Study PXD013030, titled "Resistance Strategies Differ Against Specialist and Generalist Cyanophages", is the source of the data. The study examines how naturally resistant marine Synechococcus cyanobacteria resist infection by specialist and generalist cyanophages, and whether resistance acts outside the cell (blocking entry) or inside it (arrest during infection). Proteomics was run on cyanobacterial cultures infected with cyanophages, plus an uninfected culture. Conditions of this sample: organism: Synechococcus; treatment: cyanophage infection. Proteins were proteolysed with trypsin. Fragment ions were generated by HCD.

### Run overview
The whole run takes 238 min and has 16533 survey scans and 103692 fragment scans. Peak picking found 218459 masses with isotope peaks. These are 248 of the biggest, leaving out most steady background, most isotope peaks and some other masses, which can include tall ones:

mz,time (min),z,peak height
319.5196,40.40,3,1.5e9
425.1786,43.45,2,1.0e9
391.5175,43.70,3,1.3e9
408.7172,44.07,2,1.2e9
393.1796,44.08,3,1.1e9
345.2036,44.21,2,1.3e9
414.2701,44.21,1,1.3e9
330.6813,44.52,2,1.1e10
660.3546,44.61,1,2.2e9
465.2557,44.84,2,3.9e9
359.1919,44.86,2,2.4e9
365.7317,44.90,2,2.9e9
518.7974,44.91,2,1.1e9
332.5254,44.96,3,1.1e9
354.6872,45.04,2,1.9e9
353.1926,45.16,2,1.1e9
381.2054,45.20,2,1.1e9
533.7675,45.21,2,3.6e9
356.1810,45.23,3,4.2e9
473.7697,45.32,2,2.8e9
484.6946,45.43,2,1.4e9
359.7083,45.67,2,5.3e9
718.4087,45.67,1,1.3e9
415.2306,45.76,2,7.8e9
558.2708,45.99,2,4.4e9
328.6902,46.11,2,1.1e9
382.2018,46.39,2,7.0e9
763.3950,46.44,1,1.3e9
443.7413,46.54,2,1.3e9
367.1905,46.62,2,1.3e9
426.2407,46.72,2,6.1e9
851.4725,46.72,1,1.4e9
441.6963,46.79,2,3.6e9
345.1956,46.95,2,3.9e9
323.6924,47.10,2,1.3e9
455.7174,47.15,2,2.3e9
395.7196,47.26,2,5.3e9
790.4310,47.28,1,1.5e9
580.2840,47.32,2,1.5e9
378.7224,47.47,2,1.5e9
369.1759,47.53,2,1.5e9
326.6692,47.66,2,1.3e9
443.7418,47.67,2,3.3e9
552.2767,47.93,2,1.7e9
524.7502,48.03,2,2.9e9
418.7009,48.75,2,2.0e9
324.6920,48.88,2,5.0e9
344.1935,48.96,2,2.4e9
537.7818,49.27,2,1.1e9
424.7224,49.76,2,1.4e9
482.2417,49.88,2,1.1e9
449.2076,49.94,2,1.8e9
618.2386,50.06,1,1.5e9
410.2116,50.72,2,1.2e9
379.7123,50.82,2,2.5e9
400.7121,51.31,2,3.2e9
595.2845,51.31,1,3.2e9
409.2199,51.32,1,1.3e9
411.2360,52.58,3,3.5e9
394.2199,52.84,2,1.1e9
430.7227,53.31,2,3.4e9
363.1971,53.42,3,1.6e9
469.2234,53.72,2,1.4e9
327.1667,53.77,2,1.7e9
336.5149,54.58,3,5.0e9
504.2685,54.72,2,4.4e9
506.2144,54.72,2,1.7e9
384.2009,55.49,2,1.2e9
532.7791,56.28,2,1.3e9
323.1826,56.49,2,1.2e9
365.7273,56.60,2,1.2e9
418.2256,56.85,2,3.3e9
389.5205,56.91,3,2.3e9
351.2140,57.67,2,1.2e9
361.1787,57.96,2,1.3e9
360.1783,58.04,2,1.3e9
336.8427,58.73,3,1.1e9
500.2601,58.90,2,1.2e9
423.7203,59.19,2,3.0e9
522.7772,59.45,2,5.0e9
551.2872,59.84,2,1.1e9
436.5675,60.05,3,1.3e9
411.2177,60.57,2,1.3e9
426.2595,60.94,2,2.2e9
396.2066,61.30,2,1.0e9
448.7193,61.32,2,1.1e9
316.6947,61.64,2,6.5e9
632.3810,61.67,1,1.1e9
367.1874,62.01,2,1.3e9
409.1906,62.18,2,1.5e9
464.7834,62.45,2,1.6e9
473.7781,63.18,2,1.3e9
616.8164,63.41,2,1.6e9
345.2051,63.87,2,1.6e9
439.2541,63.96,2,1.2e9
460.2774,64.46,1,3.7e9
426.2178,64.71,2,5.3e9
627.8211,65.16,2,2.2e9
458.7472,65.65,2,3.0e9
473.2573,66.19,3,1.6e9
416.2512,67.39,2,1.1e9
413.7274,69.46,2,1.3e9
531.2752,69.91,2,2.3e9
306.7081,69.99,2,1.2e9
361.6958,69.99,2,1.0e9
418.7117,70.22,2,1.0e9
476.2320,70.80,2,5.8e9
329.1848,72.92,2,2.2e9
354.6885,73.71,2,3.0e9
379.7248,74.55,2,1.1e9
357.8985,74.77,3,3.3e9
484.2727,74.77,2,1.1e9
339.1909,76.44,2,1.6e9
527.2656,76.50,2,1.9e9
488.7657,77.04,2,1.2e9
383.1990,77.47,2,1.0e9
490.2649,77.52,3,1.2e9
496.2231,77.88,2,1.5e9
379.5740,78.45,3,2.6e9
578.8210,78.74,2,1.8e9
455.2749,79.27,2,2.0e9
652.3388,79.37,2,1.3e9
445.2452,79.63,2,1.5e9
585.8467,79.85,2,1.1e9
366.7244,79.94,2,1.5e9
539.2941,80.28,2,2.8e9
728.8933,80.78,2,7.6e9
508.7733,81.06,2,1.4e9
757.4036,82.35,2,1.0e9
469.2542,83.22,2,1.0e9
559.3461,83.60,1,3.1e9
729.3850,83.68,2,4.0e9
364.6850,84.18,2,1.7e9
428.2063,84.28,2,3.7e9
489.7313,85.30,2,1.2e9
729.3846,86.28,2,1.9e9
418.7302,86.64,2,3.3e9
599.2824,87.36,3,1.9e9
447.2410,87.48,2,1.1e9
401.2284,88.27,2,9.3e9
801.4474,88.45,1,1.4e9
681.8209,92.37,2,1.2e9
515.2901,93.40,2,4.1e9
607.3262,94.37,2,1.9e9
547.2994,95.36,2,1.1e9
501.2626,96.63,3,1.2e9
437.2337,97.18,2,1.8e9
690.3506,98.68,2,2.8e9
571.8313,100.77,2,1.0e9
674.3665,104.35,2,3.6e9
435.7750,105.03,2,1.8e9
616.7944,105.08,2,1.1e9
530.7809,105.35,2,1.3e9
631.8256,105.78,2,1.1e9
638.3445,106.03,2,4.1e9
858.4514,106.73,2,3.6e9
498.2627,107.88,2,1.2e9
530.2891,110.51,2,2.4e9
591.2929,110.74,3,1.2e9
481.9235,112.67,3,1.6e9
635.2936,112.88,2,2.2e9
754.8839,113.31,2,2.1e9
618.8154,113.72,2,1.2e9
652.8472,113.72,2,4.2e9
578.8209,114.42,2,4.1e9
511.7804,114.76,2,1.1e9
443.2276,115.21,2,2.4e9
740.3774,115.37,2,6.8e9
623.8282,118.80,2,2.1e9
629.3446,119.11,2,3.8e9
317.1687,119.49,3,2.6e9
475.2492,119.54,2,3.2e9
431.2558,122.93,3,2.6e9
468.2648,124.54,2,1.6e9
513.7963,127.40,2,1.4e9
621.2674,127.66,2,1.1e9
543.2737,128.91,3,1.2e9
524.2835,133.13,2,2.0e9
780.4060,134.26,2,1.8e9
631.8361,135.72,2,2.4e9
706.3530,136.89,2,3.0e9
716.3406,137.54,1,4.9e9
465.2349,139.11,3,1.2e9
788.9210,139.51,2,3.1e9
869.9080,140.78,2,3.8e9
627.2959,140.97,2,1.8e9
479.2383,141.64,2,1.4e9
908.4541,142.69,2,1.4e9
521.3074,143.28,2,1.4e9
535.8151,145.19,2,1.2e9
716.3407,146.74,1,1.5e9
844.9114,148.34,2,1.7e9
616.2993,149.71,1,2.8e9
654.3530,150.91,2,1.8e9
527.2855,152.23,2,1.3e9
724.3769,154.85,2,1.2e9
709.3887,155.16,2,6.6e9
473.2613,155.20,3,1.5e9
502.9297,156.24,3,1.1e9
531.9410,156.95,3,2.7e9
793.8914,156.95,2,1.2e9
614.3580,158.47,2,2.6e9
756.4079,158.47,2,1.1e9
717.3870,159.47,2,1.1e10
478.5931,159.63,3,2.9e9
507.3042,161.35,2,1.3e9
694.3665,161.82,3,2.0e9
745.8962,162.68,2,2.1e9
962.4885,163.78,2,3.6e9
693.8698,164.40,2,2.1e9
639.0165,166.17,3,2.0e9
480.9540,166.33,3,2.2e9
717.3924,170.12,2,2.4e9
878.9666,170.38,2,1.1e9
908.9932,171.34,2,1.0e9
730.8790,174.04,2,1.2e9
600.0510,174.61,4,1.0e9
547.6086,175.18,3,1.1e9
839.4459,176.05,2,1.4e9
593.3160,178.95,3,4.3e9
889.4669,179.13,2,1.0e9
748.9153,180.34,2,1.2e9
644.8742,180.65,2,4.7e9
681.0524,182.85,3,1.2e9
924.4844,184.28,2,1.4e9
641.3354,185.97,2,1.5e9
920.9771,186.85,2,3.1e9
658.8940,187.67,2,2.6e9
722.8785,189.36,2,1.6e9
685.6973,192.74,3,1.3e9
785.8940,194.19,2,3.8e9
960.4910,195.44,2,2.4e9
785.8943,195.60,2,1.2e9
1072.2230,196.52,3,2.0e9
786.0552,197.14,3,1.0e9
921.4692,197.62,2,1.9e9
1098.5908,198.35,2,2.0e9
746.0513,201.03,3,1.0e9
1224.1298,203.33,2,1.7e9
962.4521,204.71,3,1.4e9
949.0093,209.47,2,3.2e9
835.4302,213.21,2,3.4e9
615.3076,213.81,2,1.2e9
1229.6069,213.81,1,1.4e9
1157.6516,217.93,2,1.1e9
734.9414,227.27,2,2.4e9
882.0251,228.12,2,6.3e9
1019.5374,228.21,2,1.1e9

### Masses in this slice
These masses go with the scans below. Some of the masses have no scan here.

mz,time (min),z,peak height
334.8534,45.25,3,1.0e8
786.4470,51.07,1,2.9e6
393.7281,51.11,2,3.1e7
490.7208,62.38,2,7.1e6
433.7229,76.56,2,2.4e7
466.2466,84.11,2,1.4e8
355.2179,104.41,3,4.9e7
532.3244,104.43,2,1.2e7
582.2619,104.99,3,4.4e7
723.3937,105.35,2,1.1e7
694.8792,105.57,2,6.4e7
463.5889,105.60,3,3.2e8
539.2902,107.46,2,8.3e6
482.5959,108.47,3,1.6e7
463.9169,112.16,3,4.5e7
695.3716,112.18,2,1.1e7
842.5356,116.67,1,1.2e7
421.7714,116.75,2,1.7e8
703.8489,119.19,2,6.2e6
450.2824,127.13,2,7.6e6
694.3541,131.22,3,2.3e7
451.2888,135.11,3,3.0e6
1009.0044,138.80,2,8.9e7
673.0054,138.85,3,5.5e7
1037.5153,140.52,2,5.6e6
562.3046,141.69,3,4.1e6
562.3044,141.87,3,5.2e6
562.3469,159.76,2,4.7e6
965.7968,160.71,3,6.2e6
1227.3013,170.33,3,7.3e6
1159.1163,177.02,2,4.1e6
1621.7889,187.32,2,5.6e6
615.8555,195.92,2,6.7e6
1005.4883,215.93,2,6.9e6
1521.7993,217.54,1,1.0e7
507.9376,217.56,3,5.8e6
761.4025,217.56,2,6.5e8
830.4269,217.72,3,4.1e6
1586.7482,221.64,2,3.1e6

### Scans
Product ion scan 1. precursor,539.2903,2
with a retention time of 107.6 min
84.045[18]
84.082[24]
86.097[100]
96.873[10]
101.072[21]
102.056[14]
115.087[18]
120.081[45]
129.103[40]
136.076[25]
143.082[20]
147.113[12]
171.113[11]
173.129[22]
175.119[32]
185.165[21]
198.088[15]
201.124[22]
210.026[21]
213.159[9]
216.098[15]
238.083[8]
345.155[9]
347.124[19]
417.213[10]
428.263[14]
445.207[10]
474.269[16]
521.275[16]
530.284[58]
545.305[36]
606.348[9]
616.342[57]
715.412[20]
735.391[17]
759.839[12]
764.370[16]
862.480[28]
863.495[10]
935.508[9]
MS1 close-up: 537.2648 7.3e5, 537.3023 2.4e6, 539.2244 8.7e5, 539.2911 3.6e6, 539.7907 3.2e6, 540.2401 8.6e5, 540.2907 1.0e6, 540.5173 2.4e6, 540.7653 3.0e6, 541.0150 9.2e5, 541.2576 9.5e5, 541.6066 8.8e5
Interpreted peaks:
  175.119 y_1 +R
  474.269 y_4 +AVE
  545.305 y_5 +A
  616.342 y_6 +A
  715.412 y_7 +V
  862.480 y_8 +F
  216.098 b_2 +QS
  198.088 b_2-H2O
  345.155 b_3-H2O
  445.207 b_4-NH3
  101.072 a_1
  530.284 parent-H2O 2+
  115.087 int AA-CO
  143.082 int AA
  171.113 int VA
  84.045 imm. E-H2O
  102.056 imm. E
  120.081 imm. F
Putative IDs: {"QSFVAAAVER": 0.99}

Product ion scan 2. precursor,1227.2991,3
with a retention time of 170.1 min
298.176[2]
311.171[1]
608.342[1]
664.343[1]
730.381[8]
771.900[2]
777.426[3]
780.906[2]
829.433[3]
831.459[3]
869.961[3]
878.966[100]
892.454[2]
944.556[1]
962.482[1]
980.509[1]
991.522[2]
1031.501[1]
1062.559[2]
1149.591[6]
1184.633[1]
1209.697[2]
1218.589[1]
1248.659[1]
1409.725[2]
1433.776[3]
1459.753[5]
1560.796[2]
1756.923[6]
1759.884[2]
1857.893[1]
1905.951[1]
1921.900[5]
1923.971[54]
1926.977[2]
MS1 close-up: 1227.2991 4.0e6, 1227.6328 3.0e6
Interpreted peaks: none
Putative IDs: unassigned

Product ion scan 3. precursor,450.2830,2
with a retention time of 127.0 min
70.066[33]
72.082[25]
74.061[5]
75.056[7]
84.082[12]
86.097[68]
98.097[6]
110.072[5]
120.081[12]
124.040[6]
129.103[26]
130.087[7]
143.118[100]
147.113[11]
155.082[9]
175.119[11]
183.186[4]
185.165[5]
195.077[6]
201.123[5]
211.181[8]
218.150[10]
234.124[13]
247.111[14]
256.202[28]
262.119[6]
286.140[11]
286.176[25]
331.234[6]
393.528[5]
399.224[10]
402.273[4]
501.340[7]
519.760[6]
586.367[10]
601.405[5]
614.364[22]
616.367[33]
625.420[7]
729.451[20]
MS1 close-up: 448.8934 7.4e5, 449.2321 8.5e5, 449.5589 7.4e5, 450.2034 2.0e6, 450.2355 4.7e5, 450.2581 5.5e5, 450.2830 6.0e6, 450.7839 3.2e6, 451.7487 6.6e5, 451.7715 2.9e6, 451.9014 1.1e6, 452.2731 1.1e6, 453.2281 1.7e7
Interpreted peaks:
  147.113 y_1 +K
  218.150 y_2 +A
  331.234 y_3 +L
  402.273 y_4 +A
  501.340 y_5 +V
  616.367 y_6 +D
  729.451 y_7 +L
  399.224 b_3 +(cam)-ILD
  129.103 y_1-H2O
  130.087 y_1-NH3
  201.123 y_2-NH3
  143.118 a_1
  256.202 a_2
  286.140 int DVA
  72.082 imm. V
  84.082 imm. K-NH3
  86.097 imm. L/I
Putative IDs: {"(cam)-ILDVALAK": 0.90}

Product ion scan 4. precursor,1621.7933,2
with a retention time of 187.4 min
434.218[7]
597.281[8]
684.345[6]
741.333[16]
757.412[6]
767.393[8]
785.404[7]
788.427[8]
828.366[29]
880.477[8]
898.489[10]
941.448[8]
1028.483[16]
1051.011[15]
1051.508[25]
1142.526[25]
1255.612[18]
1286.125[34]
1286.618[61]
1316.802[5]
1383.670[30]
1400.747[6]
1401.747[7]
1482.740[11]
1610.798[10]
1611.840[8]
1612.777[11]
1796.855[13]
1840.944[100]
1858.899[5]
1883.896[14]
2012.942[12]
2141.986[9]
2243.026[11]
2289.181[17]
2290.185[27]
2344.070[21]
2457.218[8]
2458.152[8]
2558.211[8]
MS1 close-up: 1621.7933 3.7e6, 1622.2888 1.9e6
Interpreted peaks:
  434.218 y_3 +QMR
  597.281 y_4 +Y
  741.333 y_6 +GS
  828.366 y_7 +S
  941.448 y_8 +L
  1028.483 y_9 +S
  1142.526 y_10 +N
  1255.612 y_11 +L
  1383.670 y_12 +Q
  1482.740 y_13 +V
  1610.798 y_14 +Q
  1796.855 y_16 +GE
  1883.896 y_17 +S
  2012.942 y_18 +E
  2141.986 y_19 +E
  2243.026 y_20 +T
  2344.070 y_21 +T
  785.404 b_8
  898.489 b_9 +L
  1858.899 b_18
  767.393 b_8-H2O
  880.477 b_9-H2O
  757.412 a_8
  1612.777 parent-NH3 2+
Putative IDs: {"LASDSPLTLTTEESGEQVQLNSLSGSYQMR with an M+1 precursor": 0.99}

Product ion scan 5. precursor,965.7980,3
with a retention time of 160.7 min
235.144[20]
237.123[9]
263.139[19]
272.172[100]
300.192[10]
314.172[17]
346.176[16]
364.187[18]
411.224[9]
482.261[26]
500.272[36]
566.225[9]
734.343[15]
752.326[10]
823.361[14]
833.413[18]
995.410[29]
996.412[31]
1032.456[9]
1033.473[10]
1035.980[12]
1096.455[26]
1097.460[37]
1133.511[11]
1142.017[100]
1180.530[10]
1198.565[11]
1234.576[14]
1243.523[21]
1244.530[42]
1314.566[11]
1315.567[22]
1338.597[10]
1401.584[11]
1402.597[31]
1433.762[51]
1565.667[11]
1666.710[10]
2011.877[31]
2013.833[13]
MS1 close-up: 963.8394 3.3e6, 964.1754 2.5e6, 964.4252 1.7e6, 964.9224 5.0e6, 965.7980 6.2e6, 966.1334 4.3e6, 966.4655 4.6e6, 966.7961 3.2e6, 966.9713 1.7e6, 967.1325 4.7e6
Interpreted peaks:
  272.172 y_2 +PR
  1035.980 y_20 2+
  1142.017 y_22 2+ +PD
  1198.565 y_23 2+ +L
  300.192 b_3 +SVI
  500.272 b_5 +EA
  1133.511 y_22-NH3 2+
  411.224 b_4-H2O
  482.261 b_5-H2O
  314.172 int IEA
Putative IDs: {"SVIEALPDGGSGLC(cam)C(cam)HLANSAGTLQDPR": 0.60}
Likely also present: YVTYSAFTGDASVM(ox)EDR, charge 2, m/z 964.42; its peaks: b_2 263.139, b_3 364.187, y_4 566.225, y_6 752.326, y_7 823.361, y_9 995.410, y_10 1096.455, y_11 1243.523, y_12 1314.566

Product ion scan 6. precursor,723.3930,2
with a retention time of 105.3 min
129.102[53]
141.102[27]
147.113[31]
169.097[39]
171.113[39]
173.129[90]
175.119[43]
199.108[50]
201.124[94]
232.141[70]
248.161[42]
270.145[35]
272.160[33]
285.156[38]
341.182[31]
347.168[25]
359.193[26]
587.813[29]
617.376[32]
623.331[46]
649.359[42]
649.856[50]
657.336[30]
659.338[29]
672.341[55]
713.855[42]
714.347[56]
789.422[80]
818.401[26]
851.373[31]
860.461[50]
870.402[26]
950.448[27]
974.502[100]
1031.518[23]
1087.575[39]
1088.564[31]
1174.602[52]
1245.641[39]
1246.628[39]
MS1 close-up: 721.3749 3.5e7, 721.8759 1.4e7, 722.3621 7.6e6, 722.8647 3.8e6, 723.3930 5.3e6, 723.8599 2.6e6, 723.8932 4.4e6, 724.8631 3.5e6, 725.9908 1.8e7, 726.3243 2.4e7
Interpreted peaks:
  175.119 y_1 +R
  617.376 y_5
  789.422 y_7 +GD
  860.461 y_8 +A
  974.502 y_9 +N
  587.813 y_11 2+ +SL
  623.331 y_12 2+ +A
  201.124 b_2 +SL
  272.160 b_3 +A
  359.193 b_4 +S
  341.182 b_4-H2O
  173.129 a_2
Putative IDs: {"SLASLNAGDLSGK(cam)R": 0.70}

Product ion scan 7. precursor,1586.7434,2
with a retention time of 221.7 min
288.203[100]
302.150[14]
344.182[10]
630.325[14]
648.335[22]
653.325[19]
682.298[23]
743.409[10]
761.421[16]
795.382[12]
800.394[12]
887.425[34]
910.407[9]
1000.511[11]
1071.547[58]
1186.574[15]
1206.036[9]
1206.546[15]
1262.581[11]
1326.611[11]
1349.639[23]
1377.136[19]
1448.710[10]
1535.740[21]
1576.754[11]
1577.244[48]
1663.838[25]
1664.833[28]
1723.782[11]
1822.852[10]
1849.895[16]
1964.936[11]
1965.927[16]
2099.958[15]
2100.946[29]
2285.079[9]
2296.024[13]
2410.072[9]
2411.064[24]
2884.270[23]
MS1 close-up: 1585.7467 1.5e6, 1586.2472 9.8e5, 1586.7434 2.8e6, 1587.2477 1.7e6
Interpreted peaks:
  288.203 y_2 +LR
  653.325 y_5 +SYD
  800.394 y_6 +F
  887.425 y_7 +S
  1000.511 y_8 +L
  1071.547 y_9 +A
  1186.574 y_10 +D
  1349.639 y_11 +Y
  1448.710 y_12 +V
  1535.740 y_13 +S
  1663.838 y_14 +K
  1849.895 y_16 +AD
  1964.936 y_17 +D
  2296.024 y_20 +SED
  2411.064 y_21 +N(deam)
  1206.036 y_21 2+
  1262.581 y_22 2+ +I
  1326.611 y_24 2+ +GA
  1377.136 y_25 2+ +T
  648.335 b_7
  761.421 b_8 +I
  1723.782 b_17
  1822.852 b_18 +V
  2100.946 b_20 +YD
  2285.079 b_22 +AL
  2884.270 b_27
  302.150 b_3-H2O
  630.325 b_7-H2O
  743.409 b_8-H2O
  1577.244 parent-H2O 2+
  1206.546 y_21 2+ isotope
  1664.833 y_14 isotope
  1965.927 y_17 isotope
Putative IDs: {"ATFVTGAIN(deam)SEDDADKSVYDALSFSYDLR with an M+1 precursor": 0.90}

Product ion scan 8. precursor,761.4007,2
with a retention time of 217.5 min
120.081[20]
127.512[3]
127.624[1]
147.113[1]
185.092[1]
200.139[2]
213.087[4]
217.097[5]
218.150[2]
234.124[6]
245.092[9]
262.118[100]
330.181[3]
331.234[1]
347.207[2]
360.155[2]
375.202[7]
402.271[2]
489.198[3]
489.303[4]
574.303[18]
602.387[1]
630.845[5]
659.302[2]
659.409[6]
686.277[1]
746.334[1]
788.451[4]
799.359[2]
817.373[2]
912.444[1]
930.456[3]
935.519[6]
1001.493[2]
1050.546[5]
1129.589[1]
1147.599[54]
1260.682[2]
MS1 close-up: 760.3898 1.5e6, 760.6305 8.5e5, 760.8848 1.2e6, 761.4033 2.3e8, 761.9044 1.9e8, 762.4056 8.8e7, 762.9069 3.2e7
Interpreted peaks:
  147.113 y_1 +K
  218.150 y_2 +A
  331.234 y_3 +L
  402.271 y_4 +A
  489.303 y_5 +S
  602.387 y_6 +L
  659.409 y_7 +G
  788.451 y_8 +E
  935.519 y_9 +F
  1050.546 y_10 +D
  1147.599 y_11 +P
  574.303 y_11 2+
  1260.682 y_12 +I
  630.845 y_12 2+
  262.118 b_2 +FN
  375.202 b_3 +I
  200.139 y_2-H2O
  1129.589 y_11-H2O
  245.092 b_2-NH3
  234.124 a_2
  347.207 a_3
  185.092 int PD-CO
  213.087 int PD
  360.155 int PDF
  489.198 int PDFE
  659.302 int PDFEGL
  120.081 imm. F
Putative IDs: {"FNIPDFEGLSALAK": 0.99}

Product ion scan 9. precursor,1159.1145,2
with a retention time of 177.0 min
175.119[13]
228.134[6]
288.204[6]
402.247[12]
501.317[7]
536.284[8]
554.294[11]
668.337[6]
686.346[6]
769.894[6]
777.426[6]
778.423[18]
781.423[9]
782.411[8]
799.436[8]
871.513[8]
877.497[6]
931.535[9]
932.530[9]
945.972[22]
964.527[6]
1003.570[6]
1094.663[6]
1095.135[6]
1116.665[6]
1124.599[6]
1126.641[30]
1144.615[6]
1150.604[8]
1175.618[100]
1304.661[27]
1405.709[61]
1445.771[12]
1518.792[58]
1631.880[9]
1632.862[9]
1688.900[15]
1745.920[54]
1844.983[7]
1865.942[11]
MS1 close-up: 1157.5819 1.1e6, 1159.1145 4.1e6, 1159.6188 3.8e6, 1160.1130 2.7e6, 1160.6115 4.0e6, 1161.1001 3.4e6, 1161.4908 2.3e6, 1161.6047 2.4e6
Interpreted peaks:
  175.119 y_1 +R
  288.204 y_2 +L
  402.247 y_3 +N
  501.317 y_4 +V
  778.423 y_6 +NY
  877.497 y_7 +V
  964.527 y_8 +S
  1175.618 y_10 +PN
  1304.661 y_11 +E
  1405.709 y_12 +T
  1518.792 y_13 +I
  1631.880 y_14 +I
  1688.900 y_15 +G
  1745.920 y_16 +G
  1844.983 y_17 +V
  686.346 b_8
  799.436 b_9 +I
  554.294 b_6-H2O
  668.337 b_8-H2O
  781.423 b_9-H2O
  782.411 b_9-NH3
  1124.599 b_12-H2O
  1150.604 parent-NH3 2+
  228.134 int IN
Putative IDs: {"ASINSVGGIITEPNSVNYVNLR": 0.99}

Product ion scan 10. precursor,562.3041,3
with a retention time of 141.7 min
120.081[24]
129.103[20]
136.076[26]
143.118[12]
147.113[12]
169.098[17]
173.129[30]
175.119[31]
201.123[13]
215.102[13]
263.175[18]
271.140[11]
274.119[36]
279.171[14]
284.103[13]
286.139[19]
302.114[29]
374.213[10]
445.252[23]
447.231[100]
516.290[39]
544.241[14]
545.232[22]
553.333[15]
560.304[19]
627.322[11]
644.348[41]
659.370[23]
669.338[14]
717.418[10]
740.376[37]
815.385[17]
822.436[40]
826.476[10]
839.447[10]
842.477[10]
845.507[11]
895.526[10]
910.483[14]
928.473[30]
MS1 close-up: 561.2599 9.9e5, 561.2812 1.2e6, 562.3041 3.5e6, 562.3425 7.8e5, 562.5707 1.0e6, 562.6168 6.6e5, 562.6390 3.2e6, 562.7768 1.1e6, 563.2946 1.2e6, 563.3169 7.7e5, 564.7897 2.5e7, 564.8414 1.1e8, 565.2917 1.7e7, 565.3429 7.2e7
Interpreted peaks:
  175.119 y_1 +R
  374.213 y_3 +AQ
  445.252 y_4 +A
  516.290 y_5 +A
  644.348 y_6 +Q
  815.385 b_8
  928.473 b_9 +L
  627.322 y_6-NH3
  271.140 int QAA
Putative IDs: {"GGLSK(cam)ADELLQAAAQR": 0.15, "(cam)-GGLSKADELLQAAAQR": 0.10}

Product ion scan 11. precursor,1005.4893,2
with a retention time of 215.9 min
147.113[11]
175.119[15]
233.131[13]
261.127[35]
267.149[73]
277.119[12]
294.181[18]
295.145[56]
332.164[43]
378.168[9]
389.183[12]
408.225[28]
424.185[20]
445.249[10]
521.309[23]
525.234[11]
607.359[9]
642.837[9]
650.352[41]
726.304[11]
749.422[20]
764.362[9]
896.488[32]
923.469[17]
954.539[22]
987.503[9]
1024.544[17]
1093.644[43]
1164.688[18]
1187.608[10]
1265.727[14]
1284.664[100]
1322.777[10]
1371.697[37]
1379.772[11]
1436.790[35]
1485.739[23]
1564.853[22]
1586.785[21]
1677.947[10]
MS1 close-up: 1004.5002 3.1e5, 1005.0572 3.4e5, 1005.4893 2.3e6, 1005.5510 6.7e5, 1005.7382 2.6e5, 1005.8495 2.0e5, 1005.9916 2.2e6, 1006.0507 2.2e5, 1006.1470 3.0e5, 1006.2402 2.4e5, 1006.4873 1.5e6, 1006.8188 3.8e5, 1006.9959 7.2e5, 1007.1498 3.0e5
Interpreted peaks:
  147.113 y_1 +K
  294.181 y_2 +F
  408.225 y_3 +N
  521.309 y_4 +L
  650.352 y_5 +E
  749.422 y_6 +V
  896.488 y_7 +F
  1024.544 y_8 +Q
  1187.608 y_9 +Y
  1284.664 y_10 +P
  642.837 y_10 2+
  1371.697 y_11 +S
  1485.739 y_12 +N
  1586.785 y_13 +T
  295.145 b_2 +FF
  424.185 b_3 +E
  525.234 b_4 +T
  726.304 b_6 +NS
  267.149 a_2
  277.119 int FE
  378.168 int FET
  389.183 int PYQ
  764.362 int PYQFVE
Putative IDs: {"FFETNSPYQFVELNFK": 0.99}

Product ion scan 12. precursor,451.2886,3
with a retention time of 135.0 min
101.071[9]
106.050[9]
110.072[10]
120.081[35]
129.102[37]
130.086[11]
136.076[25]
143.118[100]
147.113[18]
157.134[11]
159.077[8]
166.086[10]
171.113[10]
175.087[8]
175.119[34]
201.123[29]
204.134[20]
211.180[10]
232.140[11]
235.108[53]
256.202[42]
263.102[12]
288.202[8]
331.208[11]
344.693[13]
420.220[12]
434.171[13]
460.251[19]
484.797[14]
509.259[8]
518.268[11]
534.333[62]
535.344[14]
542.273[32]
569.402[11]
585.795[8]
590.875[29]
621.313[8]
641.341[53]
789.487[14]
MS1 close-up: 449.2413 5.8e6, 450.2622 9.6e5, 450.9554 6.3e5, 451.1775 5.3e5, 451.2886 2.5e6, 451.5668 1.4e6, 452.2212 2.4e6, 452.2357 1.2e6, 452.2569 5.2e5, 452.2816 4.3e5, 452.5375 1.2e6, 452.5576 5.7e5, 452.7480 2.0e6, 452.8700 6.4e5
Interpreted peaks: none
Putative IDs: none found

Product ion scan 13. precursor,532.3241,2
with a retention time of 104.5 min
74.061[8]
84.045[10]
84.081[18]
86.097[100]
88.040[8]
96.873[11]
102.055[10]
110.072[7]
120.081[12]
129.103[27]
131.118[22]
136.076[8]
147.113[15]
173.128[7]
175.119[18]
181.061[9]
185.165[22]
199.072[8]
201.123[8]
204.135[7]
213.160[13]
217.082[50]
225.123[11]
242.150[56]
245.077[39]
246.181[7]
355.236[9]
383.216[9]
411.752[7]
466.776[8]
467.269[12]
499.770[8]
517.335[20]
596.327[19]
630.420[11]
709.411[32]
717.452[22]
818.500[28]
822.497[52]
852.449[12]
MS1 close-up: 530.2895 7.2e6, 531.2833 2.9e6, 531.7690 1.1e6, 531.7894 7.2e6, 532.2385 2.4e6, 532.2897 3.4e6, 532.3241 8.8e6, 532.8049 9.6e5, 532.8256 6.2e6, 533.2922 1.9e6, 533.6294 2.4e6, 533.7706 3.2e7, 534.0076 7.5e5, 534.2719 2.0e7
Interpreted peaks:
  175.119 y_1 +R
  383.216 y_3 +HA
  596.327 y_5 +NV
  709.411 y_6 +L
  822.497 y_7 +I
  411.752 y_7 2+
  242.150 b_2 +LQ
  355.236 b_3 +I
  818.500 b_7
  467.269 y_8-NH3 2+
  225.123 b_2-NH3
  84.045 imm. Q-NH3
  86.097 imm. L/I
  110.072 imm. H
Putative IDs: {"LQILNVHAR": 0.99}

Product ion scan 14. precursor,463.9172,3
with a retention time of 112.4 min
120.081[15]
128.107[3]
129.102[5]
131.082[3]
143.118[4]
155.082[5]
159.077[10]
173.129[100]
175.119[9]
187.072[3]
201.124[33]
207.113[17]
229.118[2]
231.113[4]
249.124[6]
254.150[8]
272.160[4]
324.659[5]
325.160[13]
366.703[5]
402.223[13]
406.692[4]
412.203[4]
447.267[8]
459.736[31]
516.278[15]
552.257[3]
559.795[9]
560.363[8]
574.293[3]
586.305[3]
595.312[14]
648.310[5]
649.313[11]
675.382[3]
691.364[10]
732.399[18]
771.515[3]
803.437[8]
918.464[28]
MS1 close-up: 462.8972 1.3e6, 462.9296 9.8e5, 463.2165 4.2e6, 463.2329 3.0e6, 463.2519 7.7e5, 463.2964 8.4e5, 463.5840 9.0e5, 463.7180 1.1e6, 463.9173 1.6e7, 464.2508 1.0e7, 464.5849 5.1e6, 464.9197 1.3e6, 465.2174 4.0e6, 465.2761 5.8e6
Interpreted peaks:
  175.119 y_1 +R
  447.267 y_4 +SGK
  675.382 y_6 +DL
  732.399 y_7 +G
  366.703 y_7 2+
  803.437 y_8 +A
  402.223 y_8 2+
  918.464 y_9 +N(deam)
  459.736 y_9 2+
  516.278 y_10 2+ +L
  559.795 y_11 2+ +S
  595.312 y_12 2+ +A
  201.124 b_2 +SL
  272.160 b_3 +A
  586.305 y_12-H2O 2+
  254.150 b_3-H2O
  173.129 a_2
  131.082 int AS-CO
  159.077 int AS
  187.072 int N(deam)A
  229.118 int LN(deam)
Putative IDs: {"SLASLN(deam)AGDLSGKR": 0.99}

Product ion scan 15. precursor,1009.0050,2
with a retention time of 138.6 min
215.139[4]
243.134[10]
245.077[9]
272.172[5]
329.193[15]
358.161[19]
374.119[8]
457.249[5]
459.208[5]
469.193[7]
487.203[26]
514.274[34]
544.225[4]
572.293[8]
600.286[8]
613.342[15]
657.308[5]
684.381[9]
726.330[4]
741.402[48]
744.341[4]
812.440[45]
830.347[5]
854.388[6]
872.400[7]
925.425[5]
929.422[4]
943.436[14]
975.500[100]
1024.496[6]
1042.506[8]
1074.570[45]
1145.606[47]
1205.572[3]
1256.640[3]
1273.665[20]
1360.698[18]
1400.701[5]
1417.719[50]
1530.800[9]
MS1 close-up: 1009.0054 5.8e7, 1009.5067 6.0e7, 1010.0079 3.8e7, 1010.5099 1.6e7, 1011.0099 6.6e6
Interpreted peaks:
  272.172 y_2 +PR
  329.193 y_3 +G
  457.249 y_4 +Q
  514.274 y_5 +G
  613.342 y_6 +V
  684.381 y_7 +A
  741.402 y_8 +G
  812.440 y_9 +A
  975.500 y_10 +Y
  1074.570 y_11 +V
  1145.606 y_12 +A
  1273.665 y_13 +Q
  1360.698 y_14 +S
  1417.719 y_15 +G
  1530.800 y_16 +L
  243.134 b_2 +IE
  358.161 b_3 +D
  487.203 b_4 +E
  600.286 b_5 +L
  657.308 b_6 +G
  744.341 b_7 +S
  872.400 b_8 +Q
  943.436 b_9 +A
  1042.506 b_10 +V
  1205.572 b_11 +Y
  1256.640 y_13-NH3
  1400.701 y_15-NH3
  469.193 b_4-H2O
  726.330 b_7-H2O
  854.388 b_8-H2O
  925.425 b_9-H2O
  1024.496 b_10-H2O
  215.139 a_2
  459.208 a_4
  572.293 a_5
  245.077 int ED
  374.119 int EDE
Putative IDs: {"IEDELGSQAVYAGAVGQGPR": 0.99}

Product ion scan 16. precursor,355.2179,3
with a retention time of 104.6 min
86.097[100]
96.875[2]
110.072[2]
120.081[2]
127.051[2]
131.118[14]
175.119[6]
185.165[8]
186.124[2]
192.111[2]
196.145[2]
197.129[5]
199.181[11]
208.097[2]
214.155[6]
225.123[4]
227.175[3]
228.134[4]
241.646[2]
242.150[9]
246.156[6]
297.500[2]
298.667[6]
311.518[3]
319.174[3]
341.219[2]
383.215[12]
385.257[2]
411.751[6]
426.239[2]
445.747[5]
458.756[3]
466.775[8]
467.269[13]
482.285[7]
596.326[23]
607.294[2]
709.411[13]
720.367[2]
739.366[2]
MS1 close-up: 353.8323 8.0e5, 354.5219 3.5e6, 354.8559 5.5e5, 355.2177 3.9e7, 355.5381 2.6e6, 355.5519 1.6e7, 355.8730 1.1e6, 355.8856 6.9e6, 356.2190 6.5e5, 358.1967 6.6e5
The same neutral mass as scan 13, at another charge and at about the same time. The peaks in common include that scan's b_2, y_1, y_3, y_5, y_6 and y_7 2+.
Interpreted peaks:
  175.119 y_1 +R
  246.156 y_2 +A
  383.215 y_3 +H
  192.111 y_3 2+
  482.285 y_4 +V
  241.646 y_4 2+
  596.326 y_5 +N
  298.667 y_5 2+
  709.411 y_6 +L
  411.751 y_7 2+ +I
  242.150 b_2 +LQ
  467.269 y_8-NH3 2+
  225.123 b_2-NH3
  214.155 a_2
  199.181 int IL-CO
  227.175 int IL
  228.134 int LN
  341.219 int ILN
  86.097 imm. L/I
  110.072 imm. H
Putative IDs: {"LQILNVHAR": 0.99}

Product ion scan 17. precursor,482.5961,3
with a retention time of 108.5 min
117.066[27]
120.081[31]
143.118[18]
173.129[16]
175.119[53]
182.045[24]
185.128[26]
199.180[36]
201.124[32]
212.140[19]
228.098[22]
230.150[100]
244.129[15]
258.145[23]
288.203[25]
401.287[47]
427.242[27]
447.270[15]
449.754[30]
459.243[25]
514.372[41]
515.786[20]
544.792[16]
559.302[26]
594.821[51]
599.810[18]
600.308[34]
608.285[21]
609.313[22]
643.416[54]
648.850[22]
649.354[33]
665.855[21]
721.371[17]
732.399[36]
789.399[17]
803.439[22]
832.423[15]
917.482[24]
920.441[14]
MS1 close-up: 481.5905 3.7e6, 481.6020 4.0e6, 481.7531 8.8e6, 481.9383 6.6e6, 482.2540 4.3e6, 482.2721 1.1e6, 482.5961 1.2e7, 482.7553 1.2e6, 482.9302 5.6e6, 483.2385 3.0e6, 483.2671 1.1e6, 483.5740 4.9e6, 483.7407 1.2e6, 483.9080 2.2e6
Interpreted peaks:
  175.119 y_1 +R
  447.270 y_4 +SGK
  732.399 y_7 +GDL
  803.439 y_8 +A
  917.482 y_9 +N
  459.243 y_9 2+
  515.786 y_10 2+ +L
  559.302 y_11 2+ +S
  594.821 y_12 2+ +A
  258.145 b_2 +(cam)-SL
  117.066 a_1
  230.150 a_2
Putative IDs: {"(cam)-SLASLNAGDLSGKR": 0.50}

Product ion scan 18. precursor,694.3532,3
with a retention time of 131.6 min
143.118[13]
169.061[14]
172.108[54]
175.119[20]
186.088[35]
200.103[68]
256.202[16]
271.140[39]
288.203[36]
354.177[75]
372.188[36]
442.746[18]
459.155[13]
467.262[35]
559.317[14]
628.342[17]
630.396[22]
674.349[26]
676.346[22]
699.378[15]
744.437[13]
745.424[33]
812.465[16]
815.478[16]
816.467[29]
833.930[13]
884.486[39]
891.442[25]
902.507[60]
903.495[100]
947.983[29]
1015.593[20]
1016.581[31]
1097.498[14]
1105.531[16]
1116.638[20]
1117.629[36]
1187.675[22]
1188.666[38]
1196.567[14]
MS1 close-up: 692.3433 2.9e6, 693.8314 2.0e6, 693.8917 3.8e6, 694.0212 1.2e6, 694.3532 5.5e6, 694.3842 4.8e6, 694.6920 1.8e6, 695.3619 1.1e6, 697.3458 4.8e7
Interpreted peaks:
  175.119 y_1 +R
  288.203 y_2 +L
  559.317 y_5 +GVD
  674.349 y_6 +N(deam)
  884.486 y_8 +PL
  442.746 y_8 2+
  833.930 y_16 2+
  891.442 y_17 2+ +D
  947.983 y_18 2+ +L
  186.088 b_2 +GQ
  1097.498 b_11
  1196.567 b_12 +V
  169.061 b_2-NH3
Putative IDs: {"GQLDGSRPGNDVPLN(deam)GVDLR with an M+1 precursor": 0.80}

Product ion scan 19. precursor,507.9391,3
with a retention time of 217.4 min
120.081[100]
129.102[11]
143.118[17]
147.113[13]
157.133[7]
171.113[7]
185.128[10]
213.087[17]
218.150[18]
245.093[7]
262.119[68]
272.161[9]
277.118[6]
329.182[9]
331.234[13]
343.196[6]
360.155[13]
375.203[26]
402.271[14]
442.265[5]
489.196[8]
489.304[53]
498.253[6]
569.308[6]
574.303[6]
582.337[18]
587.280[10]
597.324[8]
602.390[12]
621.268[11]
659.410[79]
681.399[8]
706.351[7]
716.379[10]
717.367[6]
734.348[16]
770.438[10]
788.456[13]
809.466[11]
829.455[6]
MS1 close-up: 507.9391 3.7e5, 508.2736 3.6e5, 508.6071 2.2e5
Same neutral mass as scan 8, in a different charge state and at about the same time. The peaks in common include scan 8's y_2, y_3, y_4, y_5, y_6, y_7, y_8 and y_11 2+.
Interpreted peaks:
  147.113 y_1 +K
  218.150 y_2 +A
  331.234 y_3 +L
  402.271 y_4 +A
  489.304 y_5 +S
  602.390 y_6 +L
  659.410 y_7 +G
  788.456 y_8 +E
  574.303 y_11 2+ +PDF
  262.119 b_2 +FN
  375.203 b_3 +I
  587.280 b_5 +PD
  734.348 b_6 +F
  129.102 y_1-H2O
  770.438 y_8-H2O
  245.093 b_2-NH3
  143.118 int GL-CO
  157.133 int AL-CO
  171.113 int GL
  185.128 int AL
  213.087 int PD
  272.161 int LSA
  277.118 int FE
  329.182 int GLSA
  343.196 int SALA
  360.155 int PDF
  489.196 int PDFE
  120.081 imm. F
Putative IDs: {"FNIPDFEGLSALAK": 0.99}

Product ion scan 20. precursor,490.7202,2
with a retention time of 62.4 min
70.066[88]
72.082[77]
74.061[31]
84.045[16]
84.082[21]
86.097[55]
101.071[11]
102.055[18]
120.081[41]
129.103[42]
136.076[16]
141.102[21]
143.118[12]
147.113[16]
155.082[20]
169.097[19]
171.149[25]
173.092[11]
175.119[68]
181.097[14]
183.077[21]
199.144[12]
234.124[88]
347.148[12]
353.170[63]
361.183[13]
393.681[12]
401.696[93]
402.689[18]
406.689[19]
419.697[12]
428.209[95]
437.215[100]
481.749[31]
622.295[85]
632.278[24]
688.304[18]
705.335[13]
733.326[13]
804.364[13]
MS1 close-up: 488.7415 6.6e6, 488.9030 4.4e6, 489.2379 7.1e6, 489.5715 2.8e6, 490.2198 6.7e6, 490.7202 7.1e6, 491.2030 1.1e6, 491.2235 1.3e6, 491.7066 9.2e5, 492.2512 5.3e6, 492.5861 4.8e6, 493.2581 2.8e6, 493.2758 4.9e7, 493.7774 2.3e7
Interpreted peaks: none
Putative IDs: not identified

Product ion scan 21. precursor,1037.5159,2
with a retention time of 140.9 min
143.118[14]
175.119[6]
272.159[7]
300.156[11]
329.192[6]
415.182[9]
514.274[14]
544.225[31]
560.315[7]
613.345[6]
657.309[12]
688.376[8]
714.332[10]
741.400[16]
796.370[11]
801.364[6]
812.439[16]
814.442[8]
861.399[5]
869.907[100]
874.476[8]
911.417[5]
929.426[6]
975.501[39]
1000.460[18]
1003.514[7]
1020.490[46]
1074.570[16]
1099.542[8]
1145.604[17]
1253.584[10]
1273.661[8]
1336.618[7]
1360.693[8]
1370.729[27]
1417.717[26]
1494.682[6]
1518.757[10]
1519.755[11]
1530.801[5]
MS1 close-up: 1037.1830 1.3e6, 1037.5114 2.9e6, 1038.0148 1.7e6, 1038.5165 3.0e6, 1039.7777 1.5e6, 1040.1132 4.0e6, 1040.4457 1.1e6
Compared with scan 15, the neutral mass is about 57.02 Da heavier. Shared peaks include scan 15's y_9, y_10, y_11, y_12, y_13, y_14, y_15 and y_16. Moved by the same mass: that scan's b_2 to 300.156, b_3 to 415.182, b_4 to 544.225, b_5 to 657.309, b_6 to 714.332.
Interpreted peaks:
  175.119 y_1 +R
  329.192 y_3 +GP
  514.274 y_5 +GQ
  613.345 y_6 +V
  741.400 y_8 +GA
  812.439 y_9 +A
  975.501 y_10 +Y
  1074.570 y_11 +V
  1145.604 y_12 +A
  1273.661 y_13 +Q
  1360.693 y_14 +S
  1417.717 y_15 +G
  1530.801 y_16 +L
  300.156 b_2 +(cam)-IE
  415.182 b_3 +D
  544.225 b_4 +E
  657.309 b_5 +L
  714.332 b_6 +G
  801.364 b_7 +S
  929.426 b_8 +Q
  1000.460 b_9 +A
  911.417 b_8-H2O
  143.118 a_1
  272.159 a_2
Putative IDs: {"(cam)-IEDELGSQAVYAGAVGQGPR": 0.70}

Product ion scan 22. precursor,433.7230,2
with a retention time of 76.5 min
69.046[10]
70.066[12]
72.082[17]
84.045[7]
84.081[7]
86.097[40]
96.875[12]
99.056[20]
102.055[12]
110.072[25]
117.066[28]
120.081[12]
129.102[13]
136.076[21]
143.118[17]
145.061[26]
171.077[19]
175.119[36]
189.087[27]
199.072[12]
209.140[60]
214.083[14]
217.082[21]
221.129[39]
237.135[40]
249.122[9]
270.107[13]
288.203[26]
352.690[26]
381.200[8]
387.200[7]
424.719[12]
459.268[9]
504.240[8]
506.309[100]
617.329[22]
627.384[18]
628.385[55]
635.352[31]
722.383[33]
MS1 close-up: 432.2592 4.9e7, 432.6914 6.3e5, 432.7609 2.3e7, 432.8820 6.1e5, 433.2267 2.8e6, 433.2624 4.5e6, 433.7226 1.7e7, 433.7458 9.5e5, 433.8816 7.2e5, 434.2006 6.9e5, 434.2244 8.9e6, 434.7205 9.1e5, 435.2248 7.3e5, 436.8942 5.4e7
Interpreted peaks:
  175.119 y_1 +R
  288.203 y_2 +I
  506.309 y_4 +AF
  635.352 y_5 +E
  722.383 y_6 +S
  145.061 b_2 +GS
  352.690 y_6-H2O 2+
  214.083 b_3-H2O
  117.066 a_2
  424.719 parent-H2O 2+
  189.087 int SE-CO
  199.072 int SE-H2O
  217.082 int SE
  84.045 imm. E-H2O
  86.097 imm. L/I
  102.055 imm. E
  120.081 imm. F
Putative IDs: {"GSSEAFIR": 0.85}

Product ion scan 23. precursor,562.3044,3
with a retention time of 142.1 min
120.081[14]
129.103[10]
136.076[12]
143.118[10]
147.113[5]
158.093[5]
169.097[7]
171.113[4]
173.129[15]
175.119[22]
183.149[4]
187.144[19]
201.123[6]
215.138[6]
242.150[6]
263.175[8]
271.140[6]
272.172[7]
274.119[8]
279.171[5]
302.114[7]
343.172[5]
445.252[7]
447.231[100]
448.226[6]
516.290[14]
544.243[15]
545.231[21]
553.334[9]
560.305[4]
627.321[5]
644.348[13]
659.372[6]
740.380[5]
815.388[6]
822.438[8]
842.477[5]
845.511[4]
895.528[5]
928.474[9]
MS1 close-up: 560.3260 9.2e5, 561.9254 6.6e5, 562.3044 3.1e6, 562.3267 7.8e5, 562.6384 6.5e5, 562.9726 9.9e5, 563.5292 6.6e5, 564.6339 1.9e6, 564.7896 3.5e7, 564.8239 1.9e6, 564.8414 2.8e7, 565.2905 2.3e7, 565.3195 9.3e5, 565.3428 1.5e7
Interpreted peaks:
  175.119 y_1 +R
  445.252 y_4 +AAQ
  516.290 y_5 +A
  644.348 y_6 +Q
  815.388 b_8
  928.474 b_9 +L
  158.093 y_1-NH3
  627.321 y_6-NH3
Putative IDs: {"(cam)-GGLSKADELLQAAAQR": 0.20, "GGLSK(cam)ADELLQAAAQR": 0.10}

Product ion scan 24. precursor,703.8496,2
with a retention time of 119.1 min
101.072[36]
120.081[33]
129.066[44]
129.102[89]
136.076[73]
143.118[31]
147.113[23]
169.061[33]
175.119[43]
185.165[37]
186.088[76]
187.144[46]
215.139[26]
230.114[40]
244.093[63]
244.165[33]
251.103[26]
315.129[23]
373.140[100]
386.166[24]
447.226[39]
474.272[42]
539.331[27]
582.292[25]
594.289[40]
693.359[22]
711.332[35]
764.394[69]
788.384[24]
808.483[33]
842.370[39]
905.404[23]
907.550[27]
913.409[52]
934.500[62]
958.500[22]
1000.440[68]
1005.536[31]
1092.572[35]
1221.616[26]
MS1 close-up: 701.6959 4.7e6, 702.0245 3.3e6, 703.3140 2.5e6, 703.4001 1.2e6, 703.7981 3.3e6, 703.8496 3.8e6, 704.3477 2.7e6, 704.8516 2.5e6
Interpreted peaks:
  147.113 y_1 +K
  594.289 y_5
  693.359 y_6 +V
  764.394 y_7 +A
  934.500 y_9 +GI
  1005.536 y_10 +A
  1092.572 y_11 +S
  1221.616 y_12 +E
  186.088 b_2 +GQ
  315.129 b_3 +E
  129.102 y_1-H2O
  169.061 b_2-NH3
  101.072 imm. Q
  120.081 imm. F
Putative IDs: {"GQESAGIAVFNEGK": 0.99}

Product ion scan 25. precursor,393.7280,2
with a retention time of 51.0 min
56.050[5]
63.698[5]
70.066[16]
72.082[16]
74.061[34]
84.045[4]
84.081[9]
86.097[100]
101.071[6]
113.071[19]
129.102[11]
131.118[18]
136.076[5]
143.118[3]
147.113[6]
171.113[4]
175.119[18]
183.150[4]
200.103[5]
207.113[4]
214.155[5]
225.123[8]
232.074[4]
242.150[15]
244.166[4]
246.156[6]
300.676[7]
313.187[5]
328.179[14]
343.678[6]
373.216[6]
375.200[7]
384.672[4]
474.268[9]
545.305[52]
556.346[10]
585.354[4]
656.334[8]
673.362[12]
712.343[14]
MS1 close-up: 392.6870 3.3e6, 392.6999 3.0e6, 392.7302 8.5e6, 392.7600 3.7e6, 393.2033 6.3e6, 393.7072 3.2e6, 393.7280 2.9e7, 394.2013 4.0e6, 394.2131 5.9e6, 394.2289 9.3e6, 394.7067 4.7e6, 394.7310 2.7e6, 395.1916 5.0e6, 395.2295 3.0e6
Interpreted peaks:
  175.119 y_1 +R
  375.200 y_3 +AE
  474.268 y_4 +V
  545.305 y_5 +A
  673.362 y_6 +Q
  242.150 b_2 +IQ
  313.187 b_3 +A
  656.334 y_6-NH3
  328.179 y_6-H2O 2+
  225.123 b_2-NH3
  214.155 a_2
  143.118 int AV-CO
  171.113 int AV
  200.103 int QA
  72.082 imm. V
  84.045 imm. E-H2O
  86.097 imm. L/I
  101.071 imm. Q
Putative IDs: {"IQAVAER": 0.95}

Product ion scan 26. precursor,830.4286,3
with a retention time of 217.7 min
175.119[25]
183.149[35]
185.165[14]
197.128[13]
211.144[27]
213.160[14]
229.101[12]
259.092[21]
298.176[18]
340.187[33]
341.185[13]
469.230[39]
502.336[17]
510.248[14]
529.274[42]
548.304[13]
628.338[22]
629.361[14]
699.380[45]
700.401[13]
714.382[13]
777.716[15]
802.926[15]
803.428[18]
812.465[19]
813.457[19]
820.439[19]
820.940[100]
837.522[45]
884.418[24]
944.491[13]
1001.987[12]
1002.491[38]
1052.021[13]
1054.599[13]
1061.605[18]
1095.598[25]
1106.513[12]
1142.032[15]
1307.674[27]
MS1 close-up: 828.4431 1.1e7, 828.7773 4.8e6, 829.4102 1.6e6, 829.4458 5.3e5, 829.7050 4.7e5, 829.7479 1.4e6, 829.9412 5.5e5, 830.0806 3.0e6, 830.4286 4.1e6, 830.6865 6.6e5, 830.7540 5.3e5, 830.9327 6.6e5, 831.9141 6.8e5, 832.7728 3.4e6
Interpreted peaks:
  175.119 y_1 +R
  529.274 y_5
  628.338 y_6 +V
  699.380 y_7 +A
  812.465 y_8 +I
  1095.598 y_10 +PW
  548.304 y_10 2+
  1307.674 y_12 +PD
  802.926 y_15 2+ +PVT
  884.418 b_9
  341.185 y_7-H2O 2+
  298.176 int PVT
  803.428 y_15 2+ isotope
Putative IDs: {"GDEPMAVALPVTPDPWIAVGAPER with an M+1 precursor": 0.90}

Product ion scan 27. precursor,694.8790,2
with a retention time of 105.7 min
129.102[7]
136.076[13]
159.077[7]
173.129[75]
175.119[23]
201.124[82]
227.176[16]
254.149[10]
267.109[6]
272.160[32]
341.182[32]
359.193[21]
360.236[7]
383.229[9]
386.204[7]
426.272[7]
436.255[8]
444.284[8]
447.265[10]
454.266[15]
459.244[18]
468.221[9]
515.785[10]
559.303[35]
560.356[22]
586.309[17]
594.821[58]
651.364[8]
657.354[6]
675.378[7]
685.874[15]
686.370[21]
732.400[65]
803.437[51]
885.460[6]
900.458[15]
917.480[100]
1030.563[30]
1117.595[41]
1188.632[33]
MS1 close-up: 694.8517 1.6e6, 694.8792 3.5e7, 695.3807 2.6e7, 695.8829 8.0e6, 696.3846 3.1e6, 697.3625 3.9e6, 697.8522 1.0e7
Relative to scan 14, this peptide measures about 0.99 Da lighter. Recurring here: scan 14's b_2, b_3, y_1, y_4, y_6, y_7 and y_8. Shifted by that mass, divided by the ion's charge: scan 14's y_9 to 917.480, y_9 2+ to 459.244, y_10 2+ to 515.785, y_11 2+ to 559.303, y_12 2+ to 594.821.
Interpreted peaks:
  175.119 y_1 +R
  360.236 y_3 +GK
  447.265 y_4 +S
  560.356 y_5 +L
  675.378 y_6 +D
  732.400 y_7 +G
  803.437 y_8 +A
  917.480 y_9 +N
  459.244 y_9 2+
  1030.563 y_10 +L
  515.785 y_10 2+
  1117.595 y_11 +S
  559.303 y_11 2+
  1188.632 y_12 +A
  594.821 y_12 2+
  651.364 y_13 2+ +L
  201.124 b_2 +SL
  272.160 b_3 +A
  359.193 b_4 +S
  657.354 b_7 +LNA
  900.458 y_9-NH3
  254.149 b_3-H2O
  341.182 b_4-H2O
  454.266 b_5-H2O
  173.129 a_2
  685.874 parent-H2O 2+
  686.370 parent-NH3 2+
  159.077 int AS
  386.204 int ASLN
Putative IDs: {"SLASLNAGDLSGKR": 0.99}

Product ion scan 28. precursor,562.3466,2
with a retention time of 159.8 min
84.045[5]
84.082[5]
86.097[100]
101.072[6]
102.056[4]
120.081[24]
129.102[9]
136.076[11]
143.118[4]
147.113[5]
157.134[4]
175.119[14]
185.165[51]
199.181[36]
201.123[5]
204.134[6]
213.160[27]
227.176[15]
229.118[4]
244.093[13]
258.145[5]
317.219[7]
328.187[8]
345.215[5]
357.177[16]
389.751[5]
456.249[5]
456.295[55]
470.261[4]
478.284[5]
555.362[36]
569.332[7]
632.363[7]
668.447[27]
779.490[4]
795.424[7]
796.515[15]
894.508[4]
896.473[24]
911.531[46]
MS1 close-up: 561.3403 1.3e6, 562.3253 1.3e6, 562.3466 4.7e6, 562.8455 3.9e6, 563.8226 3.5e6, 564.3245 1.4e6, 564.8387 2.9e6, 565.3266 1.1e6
Interpreted peaks:
  175.119 y_1 +R
  456.295 y_4 +PAL
  555.362 y_5 +V
  668.447 y_6 +L
  911.531 y_8 +DQ
  213.160 b_2 +VL
  328.187 b_3 +D
  456.249 b_4 +Q
  569.332 b_5 +L
  894.508 y_8-NH3
  185.165 a_2
  201.123 int LD-CO
  229.118 int LD
  244.093 int DQ
  357.177 int LDQ
  470.261 int LDQL
  84.045 imm. Q-NH3
  86.097 imm. L/I
  101.072 imm. Q
Putative IDs: {"VLDQLVPALR": 0.99}

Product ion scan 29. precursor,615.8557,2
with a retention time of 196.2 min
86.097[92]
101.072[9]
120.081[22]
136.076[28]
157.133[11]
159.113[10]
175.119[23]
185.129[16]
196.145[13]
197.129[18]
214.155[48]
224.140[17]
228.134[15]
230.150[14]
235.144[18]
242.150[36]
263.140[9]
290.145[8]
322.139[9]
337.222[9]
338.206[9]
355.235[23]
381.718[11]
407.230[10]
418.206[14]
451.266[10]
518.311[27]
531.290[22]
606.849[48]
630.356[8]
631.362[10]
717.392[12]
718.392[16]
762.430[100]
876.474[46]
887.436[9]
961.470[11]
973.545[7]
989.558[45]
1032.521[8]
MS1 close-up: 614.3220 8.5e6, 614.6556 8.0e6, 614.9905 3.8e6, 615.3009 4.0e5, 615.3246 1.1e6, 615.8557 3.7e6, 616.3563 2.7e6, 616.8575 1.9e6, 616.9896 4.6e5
Interpreted peaks:
  175.119 y_1 +R
  518.311 y_4 +PVF
  762.430 y_6 +PF
  381.718 y_6 2+
  876.474 y_7 +N
  989.558 y_8 +L
  242.150 b_2 +QL
  355.235 b_3 +L
  224.140 b_2-H2O
  337.222 b_3-H2O
  338.206 b_3-NH3
  451.266 b_4-H2O
  101.072 a_1
  214.155 a_2
  606.849 parent-H2O 2+
  197.129 int PV
  228.134 int LN
  86.097 imm. L/I
  120.081 imm. F
Putative IDs: {"QLLNPFPVFR": 0.99}
Likely also present: YVSYALLAGDASVLQDR, charge 3, m/z 614.32; its peaks: b_2 263.140, y_2 290.145, y_3 418.206, y_4 531.290, y_5 630.356, y_6 717.392

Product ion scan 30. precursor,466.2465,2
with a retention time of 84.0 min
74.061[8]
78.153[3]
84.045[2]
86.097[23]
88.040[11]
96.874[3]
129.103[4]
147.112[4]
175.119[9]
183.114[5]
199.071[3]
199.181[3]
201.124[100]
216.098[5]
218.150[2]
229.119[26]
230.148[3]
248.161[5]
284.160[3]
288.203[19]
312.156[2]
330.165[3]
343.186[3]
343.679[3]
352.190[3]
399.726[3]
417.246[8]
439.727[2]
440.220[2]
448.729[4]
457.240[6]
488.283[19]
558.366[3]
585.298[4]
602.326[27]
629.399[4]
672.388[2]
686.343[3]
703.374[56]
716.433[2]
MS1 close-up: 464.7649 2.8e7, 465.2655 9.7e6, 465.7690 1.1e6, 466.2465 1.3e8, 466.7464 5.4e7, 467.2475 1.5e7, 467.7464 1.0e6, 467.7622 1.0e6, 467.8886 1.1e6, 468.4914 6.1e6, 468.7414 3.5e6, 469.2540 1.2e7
Interpreted peaks:
  175.119 y_1 +R
  288.203 y_2 +I
  417.246 y_3 +E
  488.283 y_4 +A
  602.326 y_5 +N
  703.374 y_6 +T
  352.190 y_6 2+
  229.119 b_2 +DL
  330.165 b_3 +T
  585.298 y_5-NH3
  686.343 y_6-NH3
  343.186 y_6-H2O 2+
  343.679 y_6-NH3 2+
  399.726 y_7-H2O 2+
  312.156 b_3-H2O
  88.040 a_1
  201.124 a_2
  457.240 parent-H2O 2+
  216.098 int TN
  74.061 imm. T
  84.045 imm. E-H2O
  86.097 imm. L/I
Putative IDs: {"DLTNAEIR": 0.99}

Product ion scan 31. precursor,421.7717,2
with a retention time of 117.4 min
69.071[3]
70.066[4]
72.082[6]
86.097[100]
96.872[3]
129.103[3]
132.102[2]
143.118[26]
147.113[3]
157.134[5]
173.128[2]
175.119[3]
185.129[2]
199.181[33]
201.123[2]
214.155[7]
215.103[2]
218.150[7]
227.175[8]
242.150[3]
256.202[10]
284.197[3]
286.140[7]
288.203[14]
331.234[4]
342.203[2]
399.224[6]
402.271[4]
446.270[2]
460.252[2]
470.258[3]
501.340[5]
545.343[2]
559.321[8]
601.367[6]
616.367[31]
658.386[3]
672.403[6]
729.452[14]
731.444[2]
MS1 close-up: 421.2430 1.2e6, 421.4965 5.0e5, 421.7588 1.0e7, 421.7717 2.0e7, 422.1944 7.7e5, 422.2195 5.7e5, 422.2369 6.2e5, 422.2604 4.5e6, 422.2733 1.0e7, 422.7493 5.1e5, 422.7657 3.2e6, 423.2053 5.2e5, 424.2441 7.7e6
Against scan 3, this peptide measures about 57.02 Da lighter. Recurring here: that scan's y_1, y_2, y_3, y_4, y_5, y_6 and y_7. Moved by the same mass: that scan's b_3 to 342.203.
Interpreted peaks:
  147.113 y_1 +K
  218.150 y_2 +A
  331.234 y_3 +L
  402.271 y_4 +A
  501.340 y_5 +V
  616.367 y_6 +D
  729.452 y_7 +L
  227.175 b_2 +IL
  342.203 b_3 +D
  129.103 y_1-H2O
  201.123 y_2-NH3
  199.181 a_2
  157.134 int AL-CO
  185.129 int AL
  215.103 int DV
  284.197 int VAL
  286.140 int DVA
  399.224 int LDVA
  72.082 imm. V
  86.097 imm. L/I
Putative IDs: {"ILDVALAK": 0.99}

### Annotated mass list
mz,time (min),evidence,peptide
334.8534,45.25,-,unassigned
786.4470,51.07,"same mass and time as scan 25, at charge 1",IQAVAER
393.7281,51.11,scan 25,IQAVAER
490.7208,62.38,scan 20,unassigned
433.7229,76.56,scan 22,GSSEAFIR
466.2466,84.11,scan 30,DLTNAEIR
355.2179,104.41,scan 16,LQILNVHAR
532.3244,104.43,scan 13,LQILNVHAR
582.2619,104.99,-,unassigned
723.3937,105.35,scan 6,SLASLNAGDLSGK(cam)R (uncertain)
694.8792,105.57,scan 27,SLASLNAGDLSGKR
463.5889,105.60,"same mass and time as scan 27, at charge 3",SLASLNAGDLSGKR
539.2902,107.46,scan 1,QSFVAAAVER
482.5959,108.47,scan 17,(cam)-SLASLNAGDLSGKR (only a guess)
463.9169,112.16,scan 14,SLASLN(deam)AGDLSGKR
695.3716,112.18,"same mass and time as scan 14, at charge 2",SLASLN(deam)AGDLSGKR
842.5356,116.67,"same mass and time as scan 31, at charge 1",ILDVALAK
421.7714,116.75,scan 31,ILDVALAK
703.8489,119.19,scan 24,GQESAGIAVFNEGK
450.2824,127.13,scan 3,(cam)-ILDVALAK
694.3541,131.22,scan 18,GQLDGSRPGNDVPLN(deam)GVDLR with an M+1 precursor (uncertain)
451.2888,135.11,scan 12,unassigned
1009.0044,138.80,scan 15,IEDELGSQAVYAGAVGQGPR
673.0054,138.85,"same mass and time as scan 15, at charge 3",IEDELGSQAVYAGAVGQGPR
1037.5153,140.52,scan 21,(cam)-IEDELGSQAVYAGAVGQGPR (uncertain)
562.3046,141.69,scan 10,GGLSK(cam)ADELLQAAAQR (only a guess)
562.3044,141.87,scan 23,(cam)-GGLSKADELLQAAAQR (only a guess)
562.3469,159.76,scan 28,VLDQLVPALR
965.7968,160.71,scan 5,SVIEALPDGGSGLC(cam)C(cam)HLANSAGTLQDPR (uncertain)
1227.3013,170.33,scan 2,unassigned
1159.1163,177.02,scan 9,ASINSVGGIITEPNSVNYVNLR
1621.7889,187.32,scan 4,LASDSPLTLTTEESGEQVQLNSLSGSYQMR with an M+1 precursor
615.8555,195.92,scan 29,QLLNPFPVFR
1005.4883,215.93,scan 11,FFETNSPYQFVELNFK
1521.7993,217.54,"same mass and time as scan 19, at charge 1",FNIPDFEGLSALAK
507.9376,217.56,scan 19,FNIPDFEGLSALAK
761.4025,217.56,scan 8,FNIPDFEGLSALAK
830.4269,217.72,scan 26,GDEPMAVALPVTPDPWIAVGAPER with an M+1 precursor
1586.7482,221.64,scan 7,ATFVTGAIN(deam)SEDDADKSVYDALSFSYDLR with an M+1 precursor